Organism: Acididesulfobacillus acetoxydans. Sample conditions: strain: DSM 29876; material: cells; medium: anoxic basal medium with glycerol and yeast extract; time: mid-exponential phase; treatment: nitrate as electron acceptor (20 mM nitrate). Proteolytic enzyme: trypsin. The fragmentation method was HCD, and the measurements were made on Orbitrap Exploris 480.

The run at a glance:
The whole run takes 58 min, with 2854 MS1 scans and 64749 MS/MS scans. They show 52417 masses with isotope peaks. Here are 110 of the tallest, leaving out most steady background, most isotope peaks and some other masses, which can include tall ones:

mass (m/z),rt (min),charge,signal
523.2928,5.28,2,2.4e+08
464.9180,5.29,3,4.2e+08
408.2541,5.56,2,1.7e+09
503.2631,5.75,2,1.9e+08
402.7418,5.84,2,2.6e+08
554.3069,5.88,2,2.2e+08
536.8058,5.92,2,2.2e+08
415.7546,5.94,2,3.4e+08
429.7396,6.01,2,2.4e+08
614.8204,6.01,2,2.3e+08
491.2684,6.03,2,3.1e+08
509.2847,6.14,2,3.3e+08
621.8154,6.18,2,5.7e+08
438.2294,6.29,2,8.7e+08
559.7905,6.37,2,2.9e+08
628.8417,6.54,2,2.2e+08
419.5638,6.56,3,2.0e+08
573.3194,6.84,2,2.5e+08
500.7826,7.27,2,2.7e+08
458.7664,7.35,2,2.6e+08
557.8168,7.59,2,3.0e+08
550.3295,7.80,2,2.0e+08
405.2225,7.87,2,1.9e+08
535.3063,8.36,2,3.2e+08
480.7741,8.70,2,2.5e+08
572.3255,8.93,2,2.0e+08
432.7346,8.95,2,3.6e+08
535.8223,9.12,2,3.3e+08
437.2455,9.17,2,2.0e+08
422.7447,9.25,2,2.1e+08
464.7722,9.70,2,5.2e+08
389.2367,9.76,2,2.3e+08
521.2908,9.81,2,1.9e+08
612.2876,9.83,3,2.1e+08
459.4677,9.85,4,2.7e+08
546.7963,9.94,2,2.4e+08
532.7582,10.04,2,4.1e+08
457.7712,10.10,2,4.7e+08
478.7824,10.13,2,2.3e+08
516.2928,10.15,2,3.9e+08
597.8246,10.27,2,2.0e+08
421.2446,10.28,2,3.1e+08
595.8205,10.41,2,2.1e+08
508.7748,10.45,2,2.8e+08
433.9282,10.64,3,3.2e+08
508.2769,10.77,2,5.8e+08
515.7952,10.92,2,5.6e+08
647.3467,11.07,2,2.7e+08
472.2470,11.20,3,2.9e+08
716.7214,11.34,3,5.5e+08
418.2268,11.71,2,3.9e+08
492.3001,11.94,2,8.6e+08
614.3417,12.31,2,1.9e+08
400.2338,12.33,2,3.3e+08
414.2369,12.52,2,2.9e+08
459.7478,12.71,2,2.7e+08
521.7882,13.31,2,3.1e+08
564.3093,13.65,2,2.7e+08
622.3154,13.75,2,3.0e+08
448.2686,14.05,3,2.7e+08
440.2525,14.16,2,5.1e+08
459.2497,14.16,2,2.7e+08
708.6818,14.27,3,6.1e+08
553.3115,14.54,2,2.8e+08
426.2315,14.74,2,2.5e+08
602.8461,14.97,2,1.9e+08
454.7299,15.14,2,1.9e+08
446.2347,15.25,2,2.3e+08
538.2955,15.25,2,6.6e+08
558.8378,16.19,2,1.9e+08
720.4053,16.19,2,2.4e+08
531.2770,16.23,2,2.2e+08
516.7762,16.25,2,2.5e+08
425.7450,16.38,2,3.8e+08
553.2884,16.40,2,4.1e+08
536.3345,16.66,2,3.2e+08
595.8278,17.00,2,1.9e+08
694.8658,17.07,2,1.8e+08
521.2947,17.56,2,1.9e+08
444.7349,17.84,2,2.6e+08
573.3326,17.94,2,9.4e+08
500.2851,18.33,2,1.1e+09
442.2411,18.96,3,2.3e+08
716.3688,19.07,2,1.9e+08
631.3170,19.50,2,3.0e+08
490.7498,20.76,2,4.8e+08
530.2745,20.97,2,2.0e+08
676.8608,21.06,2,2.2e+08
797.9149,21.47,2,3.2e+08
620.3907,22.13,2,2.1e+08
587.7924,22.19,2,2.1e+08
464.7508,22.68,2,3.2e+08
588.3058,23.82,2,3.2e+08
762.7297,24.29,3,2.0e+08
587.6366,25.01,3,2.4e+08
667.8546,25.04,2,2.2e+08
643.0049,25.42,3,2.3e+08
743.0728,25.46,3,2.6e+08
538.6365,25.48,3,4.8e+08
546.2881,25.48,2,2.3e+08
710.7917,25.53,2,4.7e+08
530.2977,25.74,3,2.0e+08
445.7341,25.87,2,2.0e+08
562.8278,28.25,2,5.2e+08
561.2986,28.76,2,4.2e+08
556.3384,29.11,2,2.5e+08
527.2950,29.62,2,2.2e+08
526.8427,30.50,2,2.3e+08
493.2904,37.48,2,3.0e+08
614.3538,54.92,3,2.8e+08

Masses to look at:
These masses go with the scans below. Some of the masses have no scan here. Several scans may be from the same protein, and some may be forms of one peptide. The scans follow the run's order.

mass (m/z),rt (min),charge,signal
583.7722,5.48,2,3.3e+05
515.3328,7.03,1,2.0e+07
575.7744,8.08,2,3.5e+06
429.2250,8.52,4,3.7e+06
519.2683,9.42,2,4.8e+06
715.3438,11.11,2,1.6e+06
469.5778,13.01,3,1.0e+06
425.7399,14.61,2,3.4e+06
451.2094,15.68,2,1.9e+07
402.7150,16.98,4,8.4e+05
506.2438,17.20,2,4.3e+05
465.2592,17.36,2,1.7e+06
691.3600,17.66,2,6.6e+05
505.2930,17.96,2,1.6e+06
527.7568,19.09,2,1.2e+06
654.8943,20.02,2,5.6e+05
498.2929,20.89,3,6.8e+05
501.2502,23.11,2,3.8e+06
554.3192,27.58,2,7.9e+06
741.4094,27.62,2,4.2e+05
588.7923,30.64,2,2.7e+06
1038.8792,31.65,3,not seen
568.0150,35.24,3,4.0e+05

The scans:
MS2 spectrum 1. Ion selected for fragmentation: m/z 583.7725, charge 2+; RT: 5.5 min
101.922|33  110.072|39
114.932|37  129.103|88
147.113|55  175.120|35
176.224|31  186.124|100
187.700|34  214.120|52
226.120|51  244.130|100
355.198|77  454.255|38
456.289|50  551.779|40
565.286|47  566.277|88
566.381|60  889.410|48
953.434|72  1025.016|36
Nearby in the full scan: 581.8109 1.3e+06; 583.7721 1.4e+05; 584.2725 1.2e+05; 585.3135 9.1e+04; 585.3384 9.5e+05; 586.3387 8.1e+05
Identified fragments:
175.120  y1
186.124  a2
214.120  b2
953.434  y7
Matches: {"NVM[Oxidation]DQKEMR": 0.50, "NVMDQKEM[Oxidation]R": 0.35}
Localization is not certain.

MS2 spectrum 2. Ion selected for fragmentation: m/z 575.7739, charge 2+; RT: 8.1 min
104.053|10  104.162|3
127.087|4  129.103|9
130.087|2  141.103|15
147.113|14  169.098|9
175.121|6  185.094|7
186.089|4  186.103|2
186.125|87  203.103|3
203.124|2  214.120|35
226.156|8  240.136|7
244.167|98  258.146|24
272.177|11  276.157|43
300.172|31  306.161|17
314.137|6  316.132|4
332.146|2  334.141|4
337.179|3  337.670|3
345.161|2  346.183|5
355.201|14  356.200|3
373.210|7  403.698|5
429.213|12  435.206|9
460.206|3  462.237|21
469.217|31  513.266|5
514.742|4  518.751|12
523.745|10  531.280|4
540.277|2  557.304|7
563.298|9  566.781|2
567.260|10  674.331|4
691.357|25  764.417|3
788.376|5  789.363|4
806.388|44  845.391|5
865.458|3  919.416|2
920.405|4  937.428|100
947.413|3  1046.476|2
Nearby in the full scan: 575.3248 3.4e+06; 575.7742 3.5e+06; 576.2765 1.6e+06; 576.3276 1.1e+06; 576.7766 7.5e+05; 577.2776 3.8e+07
Identified fragments:
104.053  M immonium
175.121  y1
186.125  a2
214.120  b2
240.136  int. KE-H2O
258.146  int. KE
306.161  y2
337.179  y5-H2O(2+)
337.670  y5-NH3(2+)
345.161  b3
346.183  y5(2+)
403.698  y6(2+)
435.206  y3
469.217  y7(2+)
518.751  y8(2+)
563.298  y4
567.260  precursor-NH3(2+)
674.331  y5-NH3
691.357  y5
788.376  y6-H2O
789.363  y6-NH3
806.388  y6
845.391  b7
919.416  y7-H2O
920.405  y7-NH3
937.428  y7
Matches: {"NVMDQKEMR": 0.99}

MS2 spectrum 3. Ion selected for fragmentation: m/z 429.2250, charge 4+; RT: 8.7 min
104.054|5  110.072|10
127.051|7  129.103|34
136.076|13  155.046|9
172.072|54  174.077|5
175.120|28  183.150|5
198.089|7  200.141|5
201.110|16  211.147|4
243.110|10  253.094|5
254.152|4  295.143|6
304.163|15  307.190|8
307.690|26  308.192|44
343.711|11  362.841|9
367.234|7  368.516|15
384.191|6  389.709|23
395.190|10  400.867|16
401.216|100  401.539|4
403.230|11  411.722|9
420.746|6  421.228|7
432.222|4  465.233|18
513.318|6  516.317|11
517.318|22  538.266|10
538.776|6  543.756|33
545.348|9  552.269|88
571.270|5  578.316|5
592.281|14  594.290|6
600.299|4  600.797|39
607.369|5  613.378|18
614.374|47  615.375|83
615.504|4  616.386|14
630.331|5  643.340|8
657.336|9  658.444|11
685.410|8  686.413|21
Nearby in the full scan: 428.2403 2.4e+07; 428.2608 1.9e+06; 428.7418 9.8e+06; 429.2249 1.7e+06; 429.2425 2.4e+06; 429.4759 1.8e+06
Identified fragments:
104.054  M immonium
175.120  y1
201.110  y3(2+)
304.163  y2
368.516  b9(3+)
384.191  y3-NH3
400.867  b10(3+)
401.216  y3
543.756  b9-NH3(2+)
552.269  b9(2+)
592.281  b10-NH3(2+)
600.299  y10(2+)
600.797  b10(2+)
657.336  b11(2+)
Matches: {"KRETDMRGEPLPER": 0.99}

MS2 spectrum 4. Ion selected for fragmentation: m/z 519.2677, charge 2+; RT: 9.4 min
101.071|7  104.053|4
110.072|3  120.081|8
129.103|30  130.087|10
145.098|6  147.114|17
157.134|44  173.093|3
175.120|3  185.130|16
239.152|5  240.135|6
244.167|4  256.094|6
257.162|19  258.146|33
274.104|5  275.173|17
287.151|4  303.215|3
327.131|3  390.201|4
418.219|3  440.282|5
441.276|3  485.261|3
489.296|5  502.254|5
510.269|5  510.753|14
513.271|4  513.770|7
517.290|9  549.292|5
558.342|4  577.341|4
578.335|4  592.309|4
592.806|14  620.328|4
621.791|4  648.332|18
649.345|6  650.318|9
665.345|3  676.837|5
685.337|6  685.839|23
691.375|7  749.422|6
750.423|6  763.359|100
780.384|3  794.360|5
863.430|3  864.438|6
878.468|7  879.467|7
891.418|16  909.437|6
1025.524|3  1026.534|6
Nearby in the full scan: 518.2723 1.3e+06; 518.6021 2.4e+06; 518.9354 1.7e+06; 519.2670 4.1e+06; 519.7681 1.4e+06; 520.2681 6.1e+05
Identified fragments:
101.071  Q immonium
104.053  M immonium
120.081  F immonium
129.103  y1-H2O
130.087  y1-NH3
147.114  y1
257.162  y2-H2O
258.146  y2-NH3
275.173  y2
287.151  b2-NH3
390.201  y3
418.219  b3
489.296  a4
510.753  precursor-NH3(2+)
517.290  b4
648.332  b5
763.359  b6
863.430  a7
891.418  b7
Matches: {"FRNVMDQK": 0.99}

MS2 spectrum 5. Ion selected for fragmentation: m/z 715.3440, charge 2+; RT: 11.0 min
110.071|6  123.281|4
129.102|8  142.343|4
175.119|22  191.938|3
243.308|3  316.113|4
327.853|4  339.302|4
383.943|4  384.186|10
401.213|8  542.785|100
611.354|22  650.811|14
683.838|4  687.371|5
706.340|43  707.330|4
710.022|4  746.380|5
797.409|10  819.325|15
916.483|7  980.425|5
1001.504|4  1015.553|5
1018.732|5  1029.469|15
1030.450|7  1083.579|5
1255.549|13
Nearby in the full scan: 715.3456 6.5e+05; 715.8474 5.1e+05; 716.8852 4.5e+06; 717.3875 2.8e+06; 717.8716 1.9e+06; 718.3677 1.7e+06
Identified fragments:
175.119  y1
384.186  y3-NH3
401.213  y3
542.785  y9(2+)
611.354  y5
650.811  y11(2+)
706.340  precursor-H2O(2+)
797.409  y7
819.325  b7
1029.469  b9
1255.549  b11
Matches: {"ETDMRGEPLPER": 0.99}

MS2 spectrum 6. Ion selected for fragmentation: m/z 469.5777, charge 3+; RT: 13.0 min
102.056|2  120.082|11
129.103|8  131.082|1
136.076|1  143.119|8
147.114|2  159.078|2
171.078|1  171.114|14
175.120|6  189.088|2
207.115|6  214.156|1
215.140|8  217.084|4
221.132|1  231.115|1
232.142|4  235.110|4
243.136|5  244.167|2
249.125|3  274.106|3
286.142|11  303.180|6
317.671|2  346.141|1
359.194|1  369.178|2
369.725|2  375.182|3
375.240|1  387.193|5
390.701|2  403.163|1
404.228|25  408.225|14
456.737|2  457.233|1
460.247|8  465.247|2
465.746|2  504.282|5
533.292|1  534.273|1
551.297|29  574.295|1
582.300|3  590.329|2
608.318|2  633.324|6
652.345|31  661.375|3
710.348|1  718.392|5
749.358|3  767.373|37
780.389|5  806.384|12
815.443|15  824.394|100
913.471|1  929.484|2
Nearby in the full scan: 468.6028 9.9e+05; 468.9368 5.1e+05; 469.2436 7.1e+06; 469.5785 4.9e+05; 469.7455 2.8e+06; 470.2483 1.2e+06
Identified fragments:
102.056  E immonium
120.082  F immonium
175.120  y1
215.140  a2
243.136  b2
408.225  y8(2+)
456.737  y9-NH3(2+)
465.247  y9(2+)
465.746  y9(2+) isotope
582.300  y11(2+)
718.392  y7
815.443  y8
929.484  y9
Matches: {"LESFNPGGSVKDR at M+1": 0.90}

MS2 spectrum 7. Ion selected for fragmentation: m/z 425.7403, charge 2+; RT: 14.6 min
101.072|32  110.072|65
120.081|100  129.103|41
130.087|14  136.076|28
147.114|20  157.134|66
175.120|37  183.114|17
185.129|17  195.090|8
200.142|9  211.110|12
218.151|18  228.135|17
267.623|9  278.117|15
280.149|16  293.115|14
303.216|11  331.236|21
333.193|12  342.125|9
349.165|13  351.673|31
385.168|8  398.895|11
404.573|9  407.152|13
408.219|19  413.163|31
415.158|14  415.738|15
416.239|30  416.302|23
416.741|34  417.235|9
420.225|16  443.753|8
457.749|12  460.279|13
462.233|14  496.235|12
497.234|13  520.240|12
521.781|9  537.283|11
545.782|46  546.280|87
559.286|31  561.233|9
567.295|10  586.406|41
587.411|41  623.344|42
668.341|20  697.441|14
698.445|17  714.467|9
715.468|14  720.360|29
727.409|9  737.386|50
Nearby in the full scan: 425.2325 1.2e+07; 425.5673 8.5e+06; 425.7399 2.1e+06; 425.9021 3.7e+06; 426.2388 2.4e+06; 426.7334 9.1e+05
Identified fragments:
129.103  y1-H2O
130.087  y1-NH3
136.076  Y immonium
147.114  y1
200.142  a2
211.110  b2-NH3
218.151  y2
228.135  b2
331.236  y3
460.279  y4
520.240  b4
623.344  y5
720.360  y6-NH3
737.386  y6
Matches: {"LNYELAK": 0.99}
Apparently also in the isolation window: HGM[Oxidation]AFQGLLKR [z=3] - y1 175.120, b2 195.090, y2 303.216, b3 342.125, b4 413.163, y3 416.302, y5 586.406, y6 714.467

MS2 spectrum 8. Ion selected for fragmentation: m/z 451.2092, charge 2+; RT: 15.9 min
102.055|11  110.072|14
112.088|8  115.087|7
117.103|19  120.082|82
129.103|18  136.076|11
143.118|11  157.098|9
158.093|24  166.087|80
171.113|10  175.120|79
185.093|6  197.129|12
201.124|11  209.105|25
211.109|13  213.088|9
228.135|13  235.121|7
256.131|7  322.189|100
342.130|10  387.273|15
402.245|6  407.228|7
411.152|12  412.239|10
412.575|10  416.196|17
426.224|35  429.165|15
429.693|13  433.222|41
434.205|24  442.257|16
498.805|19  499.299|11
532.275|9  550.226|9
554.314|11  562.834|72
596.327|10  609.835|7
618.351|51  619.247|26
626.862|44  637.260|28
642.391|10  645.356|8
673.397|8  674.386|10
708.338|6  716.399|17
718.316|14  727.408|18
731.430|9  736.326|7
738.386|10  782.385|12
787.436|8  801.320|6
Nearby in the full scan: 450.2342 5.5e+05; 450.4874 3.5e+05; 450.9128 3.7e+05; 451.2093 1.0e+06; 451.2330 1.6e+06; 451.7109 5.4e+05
Identified fragments:
102.055  E immonium
110.072  H immonium
120.082  F immonium
166.087  y1
209.105  b2
342.130  int. PDE
429.165  int. PDES
550.226  b5
619.247  b6-H2O
637.260  b6
708.338  a7
718.316  b7-H2O
736.326  b7
Matches: {"AHPDESVF": 0.95}

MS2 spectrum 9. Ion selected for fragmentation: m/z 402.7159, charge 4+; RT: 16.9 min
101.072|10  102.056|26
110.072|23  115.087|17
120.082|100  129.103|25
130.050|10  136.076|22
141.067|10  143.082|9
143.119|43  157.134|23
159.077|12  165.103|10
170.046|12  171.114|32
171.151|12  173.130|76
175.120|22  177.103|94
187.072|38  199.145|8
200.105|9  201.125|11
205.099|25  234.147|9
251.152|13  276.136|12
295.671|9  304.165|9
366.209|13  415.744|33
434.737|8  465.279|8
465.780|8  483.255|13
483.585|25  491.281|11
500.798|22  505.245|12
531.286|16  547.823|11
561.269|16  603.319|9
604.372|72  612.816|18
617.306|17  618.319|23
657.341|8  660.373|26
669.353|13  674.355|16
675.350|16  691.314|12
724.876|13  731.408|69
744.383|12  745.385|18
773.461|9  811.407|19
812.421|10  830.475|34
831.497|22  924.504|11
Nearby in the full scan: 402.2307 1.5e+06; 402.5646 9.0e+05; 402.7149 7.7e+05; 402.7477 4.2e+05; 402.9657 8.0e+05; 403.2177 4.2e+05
Identified fragments:
101.072  Q immonium
102.056  E immonium
110.072  H immonium
115.087  a2
136.076  Y immonium
143.082  b2
175.120  y1
304.165  y2
366.209  b4-H2O
531.286  y8(2+)
561.269  y4
612.816  y9(2+)
669.353  y10(2+)
674.355  y5
724.876  y11-NH3(2+)
811.407  y6
924.504  y7
Matches: {"AAQLYHLHLQEER": 0.99}

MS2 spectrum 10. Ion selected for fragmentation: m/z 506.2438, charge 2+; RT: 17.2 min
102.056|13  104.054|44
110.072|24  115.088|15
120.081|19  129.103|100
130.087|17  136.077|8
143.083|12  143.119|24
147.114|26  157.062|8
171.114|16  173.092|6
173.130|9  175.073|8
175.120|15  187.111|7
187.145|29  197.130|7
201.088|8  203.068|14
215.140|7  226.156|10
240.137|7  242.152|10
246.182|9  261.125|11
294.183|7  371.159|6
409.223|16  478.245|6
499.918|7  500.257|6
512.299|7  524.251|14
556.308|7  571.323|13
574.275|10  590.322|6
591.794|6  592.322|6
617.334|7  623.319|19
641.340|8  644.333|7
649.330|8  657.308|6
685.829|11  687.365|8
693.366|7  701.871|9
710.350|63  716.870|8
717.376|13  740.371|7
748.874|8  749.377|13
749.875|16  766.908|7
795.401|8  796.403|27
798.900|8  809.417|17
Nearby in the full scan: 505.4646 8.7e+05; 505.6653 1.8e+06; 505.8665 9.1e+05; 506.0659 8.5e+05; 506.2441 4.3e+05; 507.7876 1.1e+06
Identified fragments:
120.081  F immonium
175.073  a2
175.120  y1
203.068  b2
371.159  b4-H2O
409.223  y3
524.251  y4
623.319  y5
710.350  y6
809.417  y7
Matches: {"SDVSVDFSR": 0.99}

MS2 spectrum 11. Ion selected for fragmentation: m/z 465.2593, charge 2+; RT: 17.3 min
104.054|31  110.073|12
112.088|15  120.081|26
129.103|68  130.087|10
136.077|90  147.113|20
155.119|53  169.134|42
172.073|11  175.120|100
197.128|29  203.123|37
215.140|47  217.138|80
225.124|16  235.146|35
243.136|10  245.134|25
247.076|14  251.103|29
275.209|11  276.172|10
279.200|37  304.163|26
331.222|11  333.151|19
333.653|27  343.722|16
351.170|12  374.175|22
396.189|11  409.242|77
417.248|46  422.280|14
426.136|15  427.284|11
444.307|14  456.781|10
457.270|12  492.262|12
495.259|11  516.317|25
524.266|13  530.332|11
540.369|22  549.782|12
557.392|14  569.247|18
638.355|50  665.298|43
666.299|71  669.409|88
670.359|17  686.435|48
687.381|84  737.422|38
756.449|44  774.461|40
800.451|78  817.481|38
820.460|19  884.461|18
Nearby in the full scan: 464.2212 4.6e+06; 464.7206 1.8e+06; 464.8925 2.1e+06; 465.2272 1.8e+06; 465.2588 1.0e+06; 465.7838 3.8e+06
Identified fragments:
112.088  R-NH3 immonium
175.120  y1
215.140  a2
225.124  b2-H2O
243.136  b2
304.163  y2
396.189  b4-H2O
417.248  y3
495.259  b5-H2O
516.317  y4
670.359  y6-NH3
687.381  y6
Matches: {"ELGNVLER": 0.95}
Apparently also in the isolation window: IMELLRR [z=2] - b2 245.134, y2 331.222, b3 374.175, y3 444.307, y4 557.392, y5 686.435, b6 756.449, y6 817.481

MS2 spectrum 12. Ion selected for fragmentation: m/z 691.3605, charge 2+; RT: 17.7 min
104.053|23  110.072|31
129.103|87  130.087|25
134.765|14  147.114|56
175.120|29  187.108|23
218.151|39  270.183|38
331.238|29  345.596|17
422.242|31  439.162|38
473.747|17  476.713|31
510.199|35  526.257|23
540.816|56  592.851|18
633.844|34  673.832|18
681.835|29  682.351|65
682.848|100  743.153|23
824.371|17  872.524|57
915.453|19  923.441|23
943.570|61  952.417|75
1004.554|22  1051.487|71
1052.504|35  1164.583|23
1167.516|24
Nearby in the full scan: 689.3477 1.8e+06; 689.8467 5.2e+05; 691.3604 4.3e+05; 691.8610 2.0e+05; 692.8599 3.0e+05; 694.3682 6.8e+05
Identified fragments:
110.072  H immonium
129.103  y1-H2O
130.087  y1-NH3
147.114  y1
218.151  y2
331.238  y3
439.162  b4
476.713  b10(2+)
510.199  b5
540.816  y11(2+)
633.844  y13(2+)
682.351  precursor-H2O(2+)
682.848  precursor-NH3(2+)
872.524  y9
943.570  y10
952.417  b10
1051.487  b11
1164.583  b12
Matches: {"N[Deamidated]GEHASNLGAVLAK": 0.98}

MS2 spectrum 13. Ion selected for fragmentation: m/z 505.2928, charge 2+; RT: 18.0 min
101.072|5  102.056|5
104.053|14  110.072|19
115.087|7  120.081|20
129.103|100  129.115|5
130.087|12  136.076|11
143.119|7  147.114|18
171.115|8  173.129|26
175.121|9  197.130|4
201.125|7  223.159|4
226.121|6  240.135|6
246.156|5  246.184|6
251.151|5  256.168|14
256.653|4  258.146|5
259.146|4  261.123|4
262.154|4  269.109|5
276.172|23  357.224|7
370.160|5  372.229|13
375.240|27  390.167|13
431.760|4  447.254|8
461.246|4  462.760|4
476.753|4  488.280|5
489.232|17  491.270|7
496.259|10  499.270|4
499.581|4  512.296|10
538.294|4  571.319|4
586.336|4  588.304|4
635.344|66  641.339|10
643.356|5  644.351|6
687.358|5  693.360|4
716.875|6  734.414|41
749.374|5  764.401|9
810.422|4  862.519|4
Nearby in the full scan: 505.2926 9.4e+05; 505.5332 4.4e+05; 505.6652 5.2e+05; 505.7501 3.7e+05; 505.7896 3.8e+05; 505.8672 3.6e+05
Identified fragments:
102.056  E immonium
120.081  F immonium
129.103  y1-H2O
130.087  y1-NH3
136.076  Y immonium
147.114  y1
246.184  y2
259.146  b2-NH3
276.172  b2
357.224  b3-H2O
375.240  b3
390.167  int. PYE
431.760  y7(2+)
538.294  y4
635.344  y5
734.414  y6
764.401  b6
862.519  y7
Matches: {"FKVPYEVK": 0.99}

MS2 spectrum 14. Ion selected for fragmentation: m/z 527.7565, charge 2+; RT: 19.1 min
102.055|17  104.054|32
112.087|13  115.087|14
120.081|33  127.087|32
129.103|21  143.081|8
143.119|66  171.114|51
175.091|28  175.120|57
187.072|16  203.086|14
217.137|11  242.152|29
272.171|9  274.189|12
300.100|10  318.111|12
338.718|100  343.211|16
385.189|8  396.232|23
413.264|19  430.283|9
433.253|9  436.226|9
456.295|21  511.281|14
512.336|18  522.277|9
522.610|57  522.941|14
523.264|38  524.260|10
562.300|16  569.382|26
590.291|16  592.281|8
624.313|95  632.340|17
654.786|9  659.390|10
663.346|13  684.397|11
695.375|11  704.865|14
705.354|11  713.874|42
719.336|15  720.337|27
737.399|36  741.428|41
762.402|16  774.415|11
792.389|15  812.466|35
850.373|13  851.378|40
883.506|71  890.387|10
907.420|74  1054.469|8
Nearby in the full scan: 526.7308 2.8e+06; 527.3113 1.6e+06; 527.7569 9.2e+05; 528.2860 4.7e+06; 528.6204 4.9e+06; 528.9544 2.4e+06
Identified fragments:
102.055  a1
104.054  M immonium
112.087  R-NH3 immonium
120.081  F immonium
175.120  y1
187.072  b2
300.100  b3-H2O
318.111  b3
523.264  y4
624.313  y5
737.399  y6
Matches: {"EGMITSFNR": 0.99}
Apparently also in the isolation window: AVAAGDILAPR [z=2] - b2 171.114, b3 242.152, y2 272.171, y3 343.211, y4 456.295, y5 569.382, y7 741.428, y8 812.466, y9 883.506

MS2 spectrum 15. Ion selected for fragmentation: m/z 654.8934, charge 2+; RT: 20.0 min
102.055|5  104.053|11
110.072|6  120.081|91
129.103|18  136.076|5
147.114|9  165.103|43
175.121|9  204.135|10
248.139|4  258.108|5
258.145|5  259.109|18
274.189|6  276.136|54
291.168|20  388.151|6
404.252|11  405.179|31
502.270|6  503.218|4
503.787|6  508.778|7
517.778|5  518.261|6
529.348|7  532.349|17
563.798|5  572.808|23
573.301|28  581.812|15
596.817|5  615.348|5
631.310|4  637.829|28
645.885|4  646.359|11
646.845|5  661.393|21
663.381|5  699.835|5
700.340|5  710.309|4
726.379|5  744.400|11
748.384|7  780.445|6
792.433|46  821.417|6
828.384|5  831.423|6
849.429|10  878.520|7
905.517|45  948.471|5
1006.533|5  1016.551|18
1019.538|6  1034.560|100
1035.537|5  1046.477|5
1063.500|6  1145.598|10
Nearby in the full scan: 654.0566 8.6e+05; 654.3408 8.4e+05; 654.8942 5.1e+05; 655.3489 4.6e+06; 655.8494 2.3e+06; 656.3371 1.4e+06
Identified fragments: nothing assigned
Matches: none found
Seems to contain ions of: FQELMEKISGK [z=2] - y1 147.114, y2 204.135, b2 276.136, y3 291.168, y4 404.252, b3 405.179, b4 518.261, y5 532.349, y7 792.433, y8 905.517, y9 1034.560

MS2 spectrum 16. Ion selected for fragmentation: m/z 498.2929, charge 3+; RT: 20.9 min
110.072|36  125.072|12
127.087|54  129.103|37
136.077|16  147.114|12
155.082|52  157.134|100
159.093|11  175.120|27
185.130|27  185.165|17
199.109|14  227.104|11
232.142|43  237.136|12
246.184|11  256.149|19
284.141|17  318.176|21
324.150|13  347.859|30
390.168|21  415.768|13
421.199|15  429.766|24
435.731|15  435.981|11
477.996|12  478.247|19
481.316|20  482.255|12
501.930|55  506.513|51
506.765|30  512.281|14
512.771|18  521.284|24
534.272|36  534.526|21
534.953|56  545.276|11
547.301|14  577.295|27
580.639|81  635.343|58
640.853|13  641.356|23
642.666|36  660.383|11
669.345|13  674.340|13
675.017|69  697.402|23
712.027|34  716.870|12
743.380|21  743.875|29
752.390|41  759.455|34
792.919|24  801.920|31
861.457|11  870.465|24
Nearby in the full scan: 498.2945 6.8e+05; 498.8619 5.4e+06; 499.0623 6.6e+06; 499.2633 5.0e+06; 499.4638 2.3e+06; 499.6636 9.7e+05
Compared with scan 13, this peptide measures about 483.29 Da heavier. The peaks in common include that scan's y1, y2 and y5. Shifted by that mass: scan 13's b2 to 759.455 (b6 here).
Identified fragments:
129.103  y1-H2O
136.077  Y immonium
147.114  y1
185.165  a2
246.184  y2
318.176  y5(2+)
429.766  b7(2+)
635.343  y5
640.853  y10(2+)
697.402  y11(2+)
759.455  b6
Matches: {"VLDRFKVPYEVK": 0.90}

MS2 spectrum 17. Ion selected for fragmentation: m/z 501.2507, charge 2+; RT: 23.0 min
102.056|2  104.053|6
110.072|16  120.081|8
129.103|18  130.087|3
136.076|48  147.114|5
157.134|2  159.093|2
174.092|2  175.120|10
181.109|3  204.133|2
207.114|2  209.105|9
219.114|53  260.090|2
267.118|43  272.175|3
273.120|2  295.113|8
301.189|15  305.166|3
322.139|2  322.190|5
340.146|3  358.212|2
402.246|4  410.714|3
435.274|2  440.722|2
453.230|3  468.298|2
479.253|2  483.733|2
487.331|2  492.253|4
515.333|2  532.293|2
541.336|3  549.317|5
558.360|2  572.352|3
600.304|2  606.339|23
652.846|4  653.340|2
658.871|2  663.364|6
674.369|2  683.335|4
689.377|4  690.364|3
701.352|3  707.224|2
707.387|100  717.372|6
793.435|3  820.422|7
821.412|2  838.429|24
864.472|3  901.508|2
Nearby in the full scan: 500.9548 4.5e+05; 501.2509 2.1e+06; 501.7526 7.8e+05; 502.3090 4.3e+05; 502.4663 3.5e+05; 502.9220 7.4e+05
Identified fragments:
104.053  M immonium
120.081  F immonium
136.076  Y immonium
175.120  y1
267.118  a2
273.120  int. TGN
295.113  b2
305.166  y2-NH3
322.190  y2
410.714  y7-H2O(2+)
435.274  y3
532.293  y4-NH3
549.317  y4
606.339  y5
689.377  y6-H2O
690.364  y6-NH3
707.387  y6
820.422  y7-H2O
838.429  y7
Matches: {"YMTGNIFR": 0.99}

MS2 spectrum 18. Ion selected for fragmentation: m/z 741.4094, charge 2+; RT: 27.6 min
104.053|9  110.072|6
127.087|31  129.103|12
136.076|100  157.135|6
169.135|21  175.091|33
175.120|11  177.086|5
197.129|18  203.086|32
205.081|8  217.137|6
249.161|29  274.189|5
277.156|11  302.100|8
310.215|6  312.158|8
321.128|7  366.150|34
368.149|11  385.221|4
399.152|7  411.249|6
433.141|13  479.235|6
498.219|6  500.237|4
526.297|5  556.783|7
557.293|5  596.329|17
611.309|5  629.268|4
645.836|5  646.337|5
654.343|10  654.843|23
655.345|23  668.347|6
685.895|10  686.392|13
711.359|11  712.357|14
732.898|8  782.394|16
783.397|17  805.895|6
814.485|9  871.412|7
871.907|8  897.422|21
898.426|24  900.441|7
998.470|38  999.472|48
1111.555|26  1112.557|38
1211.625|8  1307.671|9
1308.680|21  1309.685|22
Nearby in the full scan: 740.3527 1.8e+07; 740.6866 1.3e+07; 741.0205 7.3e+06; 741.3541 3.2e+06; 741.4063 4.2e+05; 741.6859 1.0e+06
Identified fragments:
104.053  M immonium
110.072  H immonium
175.120  y1
645.836  b12-NH3(2+)
646.337  b12-NH3(2+) isotope
654.343  b12(2+)
732.898  precursor-NH3(2+)
1307.671  b12
Matches: {"EGMAKLLHSRSPR": 0.45, "anything else": 0.55}
Apparently also in the isolation window: AMYIMGEDPVLTDADANHVR [z=3] - b2 203.086, y2 274.189, b3 366.150, y3 411.249, b4 479.235, y5 596.329, y7 782.394, y8 897.422, y9 998.470, y10 1111.555

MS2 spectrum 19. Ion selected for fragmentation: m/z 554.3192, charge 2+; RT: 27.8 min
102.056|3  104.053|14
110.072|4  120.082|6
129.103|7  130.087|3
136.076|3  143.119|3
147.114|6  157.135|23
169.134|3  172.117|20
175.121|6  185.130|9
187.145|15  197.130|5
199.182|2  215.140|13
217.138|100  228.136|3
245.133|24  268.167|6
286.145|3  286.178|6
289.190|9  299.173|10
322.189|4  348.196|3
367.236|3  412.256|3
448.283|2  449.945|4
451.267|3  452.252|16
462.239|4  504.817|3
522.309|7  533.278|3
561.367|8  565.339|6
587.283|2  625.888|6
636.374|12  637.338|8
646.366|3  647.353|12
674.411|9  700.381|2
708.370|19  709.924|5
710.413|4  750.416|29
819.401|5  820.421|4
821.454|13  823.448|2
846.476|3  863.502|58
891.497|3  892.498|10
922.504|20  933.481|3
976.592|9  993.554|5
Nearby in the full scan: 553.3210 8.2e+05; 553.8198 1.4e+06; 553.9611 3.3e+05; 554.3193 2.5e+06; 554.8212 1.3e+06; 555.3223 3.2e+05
Identified fragments:
104.053  M immonium
129.103  y1-H2O
130.087  y1-NH3
136.076  Y immonium
147.114  y1
217.138  a2
228.136  int. LN
245.133  b2
289.190  y3
299.173  int. LNA
348.196  int. ALY
412.256  int. ILNA
452.252  y4
462.239  int. NALY
565.339  y5
636.374  y6
750.416  y7
846.476  y8-NH3
863.502  y8
976.592  y9
Matches: {"MILNALYAAK": 0.99}
Apparently also in the isolation window: AITLADAIYR [z=2] - y1 175.121, b2 185.130, b3 286.178, y3 451.267, y4 522.309, y5 637.338, y6 708.370, y7 821.454, y8 922.504

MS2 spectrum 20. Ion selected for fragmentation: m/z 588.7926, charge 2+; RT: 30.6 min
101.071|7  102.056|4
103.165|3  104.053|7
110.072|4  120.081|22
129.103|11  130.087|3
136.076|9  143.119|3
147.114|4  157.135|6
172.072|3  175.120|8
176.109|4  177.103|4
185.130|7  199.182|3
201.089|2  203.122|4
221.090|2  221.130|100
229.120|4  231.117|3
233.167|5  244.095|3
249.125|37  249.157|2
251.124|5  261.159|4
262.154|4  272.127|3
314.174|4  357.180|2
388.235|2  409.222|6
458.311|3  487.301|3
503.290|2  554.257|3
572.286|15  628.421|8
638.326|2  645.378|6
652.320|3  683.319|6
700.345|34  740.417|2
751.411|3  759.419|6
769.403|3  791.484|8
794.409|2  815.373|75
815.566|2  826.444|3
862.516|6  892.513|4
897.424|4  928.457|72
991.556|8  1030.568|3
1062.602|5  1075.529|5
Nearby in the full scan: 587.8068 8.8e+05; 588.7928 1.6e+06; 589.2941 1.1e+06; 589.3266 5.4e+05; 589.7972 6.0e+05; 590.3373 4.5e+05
Identified fragments:
101.071  Q immonium
120.081  F immonium
136.076  Y immonium
175.120  y1
221.130  a2
229.120  int. ID
231.117  b2-H2O
233.167  int. FI-CO
244.095  int. DQ
249.125  b2
261.159  int. FI
262.154  y2
357.180  int. IDQ
409.222  y3
572.286  y4
683.319  y5-NH3
700.345  y5
815.373  y6
897.424  b7-H2O
928.457  y7
1075.529  y8
Matches: {"TFIDQYFSR": 0.99}
Apparently also in the isolation window: IAEAYGILGIR [z=2] - b2 185.130, b3 314.174, y4 458.311, y6 628.421, y7 791.484, y8 862.516, y10 1062.602

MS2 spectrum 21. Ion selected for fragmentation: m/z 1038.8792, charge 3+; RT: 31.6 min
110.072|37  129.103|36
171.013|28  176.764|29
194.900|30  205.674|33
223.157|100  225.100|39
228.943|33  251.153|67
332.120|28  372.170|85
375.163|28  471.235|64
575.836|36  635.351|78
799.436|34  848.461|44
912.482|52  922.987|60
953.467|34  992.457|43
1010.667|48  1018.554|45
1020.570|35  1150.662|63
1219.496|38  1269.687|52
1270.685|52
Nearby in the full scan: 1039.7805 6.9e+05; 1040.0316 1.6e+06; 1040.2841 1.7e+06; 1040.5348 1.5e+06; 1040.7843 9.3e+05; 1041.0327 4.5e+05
Identified fragments:
110.072  H immonium
129.103  y1-H2O
223.157  a2
251.153  b2
635.351  b11(2+)
848.461  b15(2+)
912.482  b16(2+)
1018.554  y8
1269.687  b11
1270.685  b11 isotope
Matches: {"HILEITPHSQLPETVQTGNPQFAELWK at M+1": 0.50, "HILEITPHSQLPETVQTGN[Deamidated]PQFAELWK": 0.05, "anything else": 0.45}
Either deamidation, or the instrument picked a heavier isotope.

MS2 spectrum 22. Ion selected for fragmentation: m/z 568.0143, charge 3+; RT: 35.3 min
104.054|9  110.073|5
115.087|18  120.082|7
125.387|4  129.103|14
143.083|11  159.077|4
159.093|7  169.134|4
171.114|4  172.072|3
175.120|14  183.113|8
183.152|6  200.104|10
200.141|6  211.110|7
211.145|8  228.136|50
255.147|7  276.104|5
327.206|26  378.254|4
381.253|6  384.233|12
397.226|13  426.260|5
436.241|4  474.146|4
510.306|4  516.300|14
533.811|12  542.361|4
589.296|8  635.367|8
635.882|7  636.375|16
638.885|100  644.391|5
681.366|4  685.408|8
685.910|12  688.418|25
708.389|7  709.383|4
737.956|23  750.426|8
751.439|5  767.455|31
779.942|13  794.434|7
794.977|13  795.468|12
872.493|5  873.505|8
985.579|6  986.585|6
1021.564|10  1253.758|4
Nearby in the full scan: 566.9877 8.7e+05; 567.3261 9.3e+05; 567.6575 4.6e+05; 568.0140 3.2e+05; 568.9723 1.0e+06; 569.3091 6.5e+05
Identified fragments:
159.093  W immonium
175.120  y1
183.152  int. PI-CO
200.141  a2
211.110  b2-NH3
211.145  int. PI
228.136  b2
327.206  b3
384.233  y6(2+)
397.226  int. PIW
533.811  y8(2+)
638.885  y10(2+)
688.418  y11(2+)
737.956  y12(2+)
750.426  y6-NH3
767.455  y6
794.977  y13(2+)
Matches: {"LNVVPIWIPPLRER": 0.99}

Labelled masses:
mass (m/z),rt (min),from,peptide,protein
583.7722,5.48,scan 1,NVM[Oxidation]DQKEMR (site uncertain),buk
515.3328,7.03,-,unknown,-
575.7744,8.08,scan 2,NVMDQKEMR,buk
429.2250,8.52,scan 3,KRETDMRGEPLPER,"4Fe-4S ferredoxin, iron-sulphur binding, conserved site (A0A8S0WLJ0)"
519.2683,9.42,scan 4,FRNVMDQK,buk
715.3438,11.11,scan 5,ETDMRGEPLPER,"4Fe-4S ferredoxin, iron-sulphur binding, conserved site (A0A8S0WLJ0)"
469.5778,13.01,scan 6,LESFNPGGSVKDR at M+1,Cysteine synthase (A0A8S0XBV4)
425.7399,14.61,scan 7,LNYELAK,"D-lysine 5,6-aminomutase alpha subunit (A0A8S0W384)"
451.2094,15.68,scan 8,AHPDESVF,pheA
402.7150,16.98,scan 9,AAQLYHLHLQEER,pheA
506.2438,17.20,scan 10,SDVSVDFSR,"D-lysine 5,6-aminomutase alpha subunit (A0A8S0W384)"
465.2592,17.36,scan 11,ELGNVLER,Acetoacetate metabolism regulatory protein AtoC (A0A8S0X017)
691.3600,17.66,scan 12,N[Deamidated]GEHASNLGAVLAK,buk
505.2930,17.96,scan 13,FKVPYEVK,purE
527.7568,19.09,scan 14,EGMITSFNR,HTH-type transcriptional regulatory protein TyrR (A0A8S0VWR4)
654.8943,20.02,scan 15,unknown,-
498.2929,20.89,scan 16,VLDRFKVPYEVK,purE
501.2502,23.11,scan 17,YMTGNIFR,"D-lysine 5,6-aminomutase alpha subunit (A0A8S0W384)"
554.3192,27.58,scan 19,MILNALYAAK,Acetoacetate metabolism regulatory protein AtoC (A0A8S0X017)
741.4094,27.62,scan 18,EGMAKLLHSRSPR (only a guess),"HTH-type transcriptional regulatory protein TyrR (A0A8S0VWR4), if the peptide is right"
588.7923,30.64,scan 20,TFIDQYFSR,"D-lysine 5,6-aminomutase alpha subunit (A0A8S0W384)"
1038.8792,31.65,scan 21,HILEITPHSQLPETVQTGNPQFAELWK at M+1 (uncertain),"Acetoacetate metabolism regulatory protein AtoC (A0A8S0X017), if the peptide is right"
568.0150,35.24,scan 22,LNVVPIWIPPLRER,HTH-type transcriptional regulatory protein TyrR (A0A8S0VWR4)

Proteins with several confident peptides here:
- Scans 1, 2, 4 and 12: 3 peptides of Probable butyrate kinase (buk, A0A8S0VXN8). These scans cover residues 39-49 and 100-113 of its 351 residues.
- Scans 3 and 5: 2 peptides of 4Fe-4S ferredoxin, iron-sulphur binding, conserved site (DEACI_0673, A0A8S0WLJ0). These scans cover residues 519-532 of its 536 residues.
- Scans 7, 10, 17 and 20: 4 peptides of D-lysine 5,6-aminomutase alpha subunit (DEACI_2074, A0A8S0W384). These scans cover residues 279-287, 381-388, 707-715 and 847-853 of its 886 residues.
- Scans 8 and 9: 2 peptides of Prephenate dehydratase (pheA, A0A8S0Y2P9). These scans cover residues 158-170 and 277-284 of its 284 residues.
- Scans 11 and 19: 2 peptides of Acetoacetate metabolism regulatory protein AtoC (DEACI_1947, A0A8S0X017). These scans cover residues 487-494 and 540-549 of its 579 residues. Scan 21 may belong here too.
- Scans 13 and 16: 2 peptides of N5-carboxyaminoimidazole ribonucleotide mutase (purE, A0A8S0XWE4). These scans cover residues 26-37 of its 174 residues.
- Scans 14 and 22: 2 peptides of HTH-type transcriptional regulatory protein TyrR (DEACI_1796, A0A8S0VWR4). These scans cover residues 145-153 and 545-558 of its 696 residues. Scan 18 may belong here too.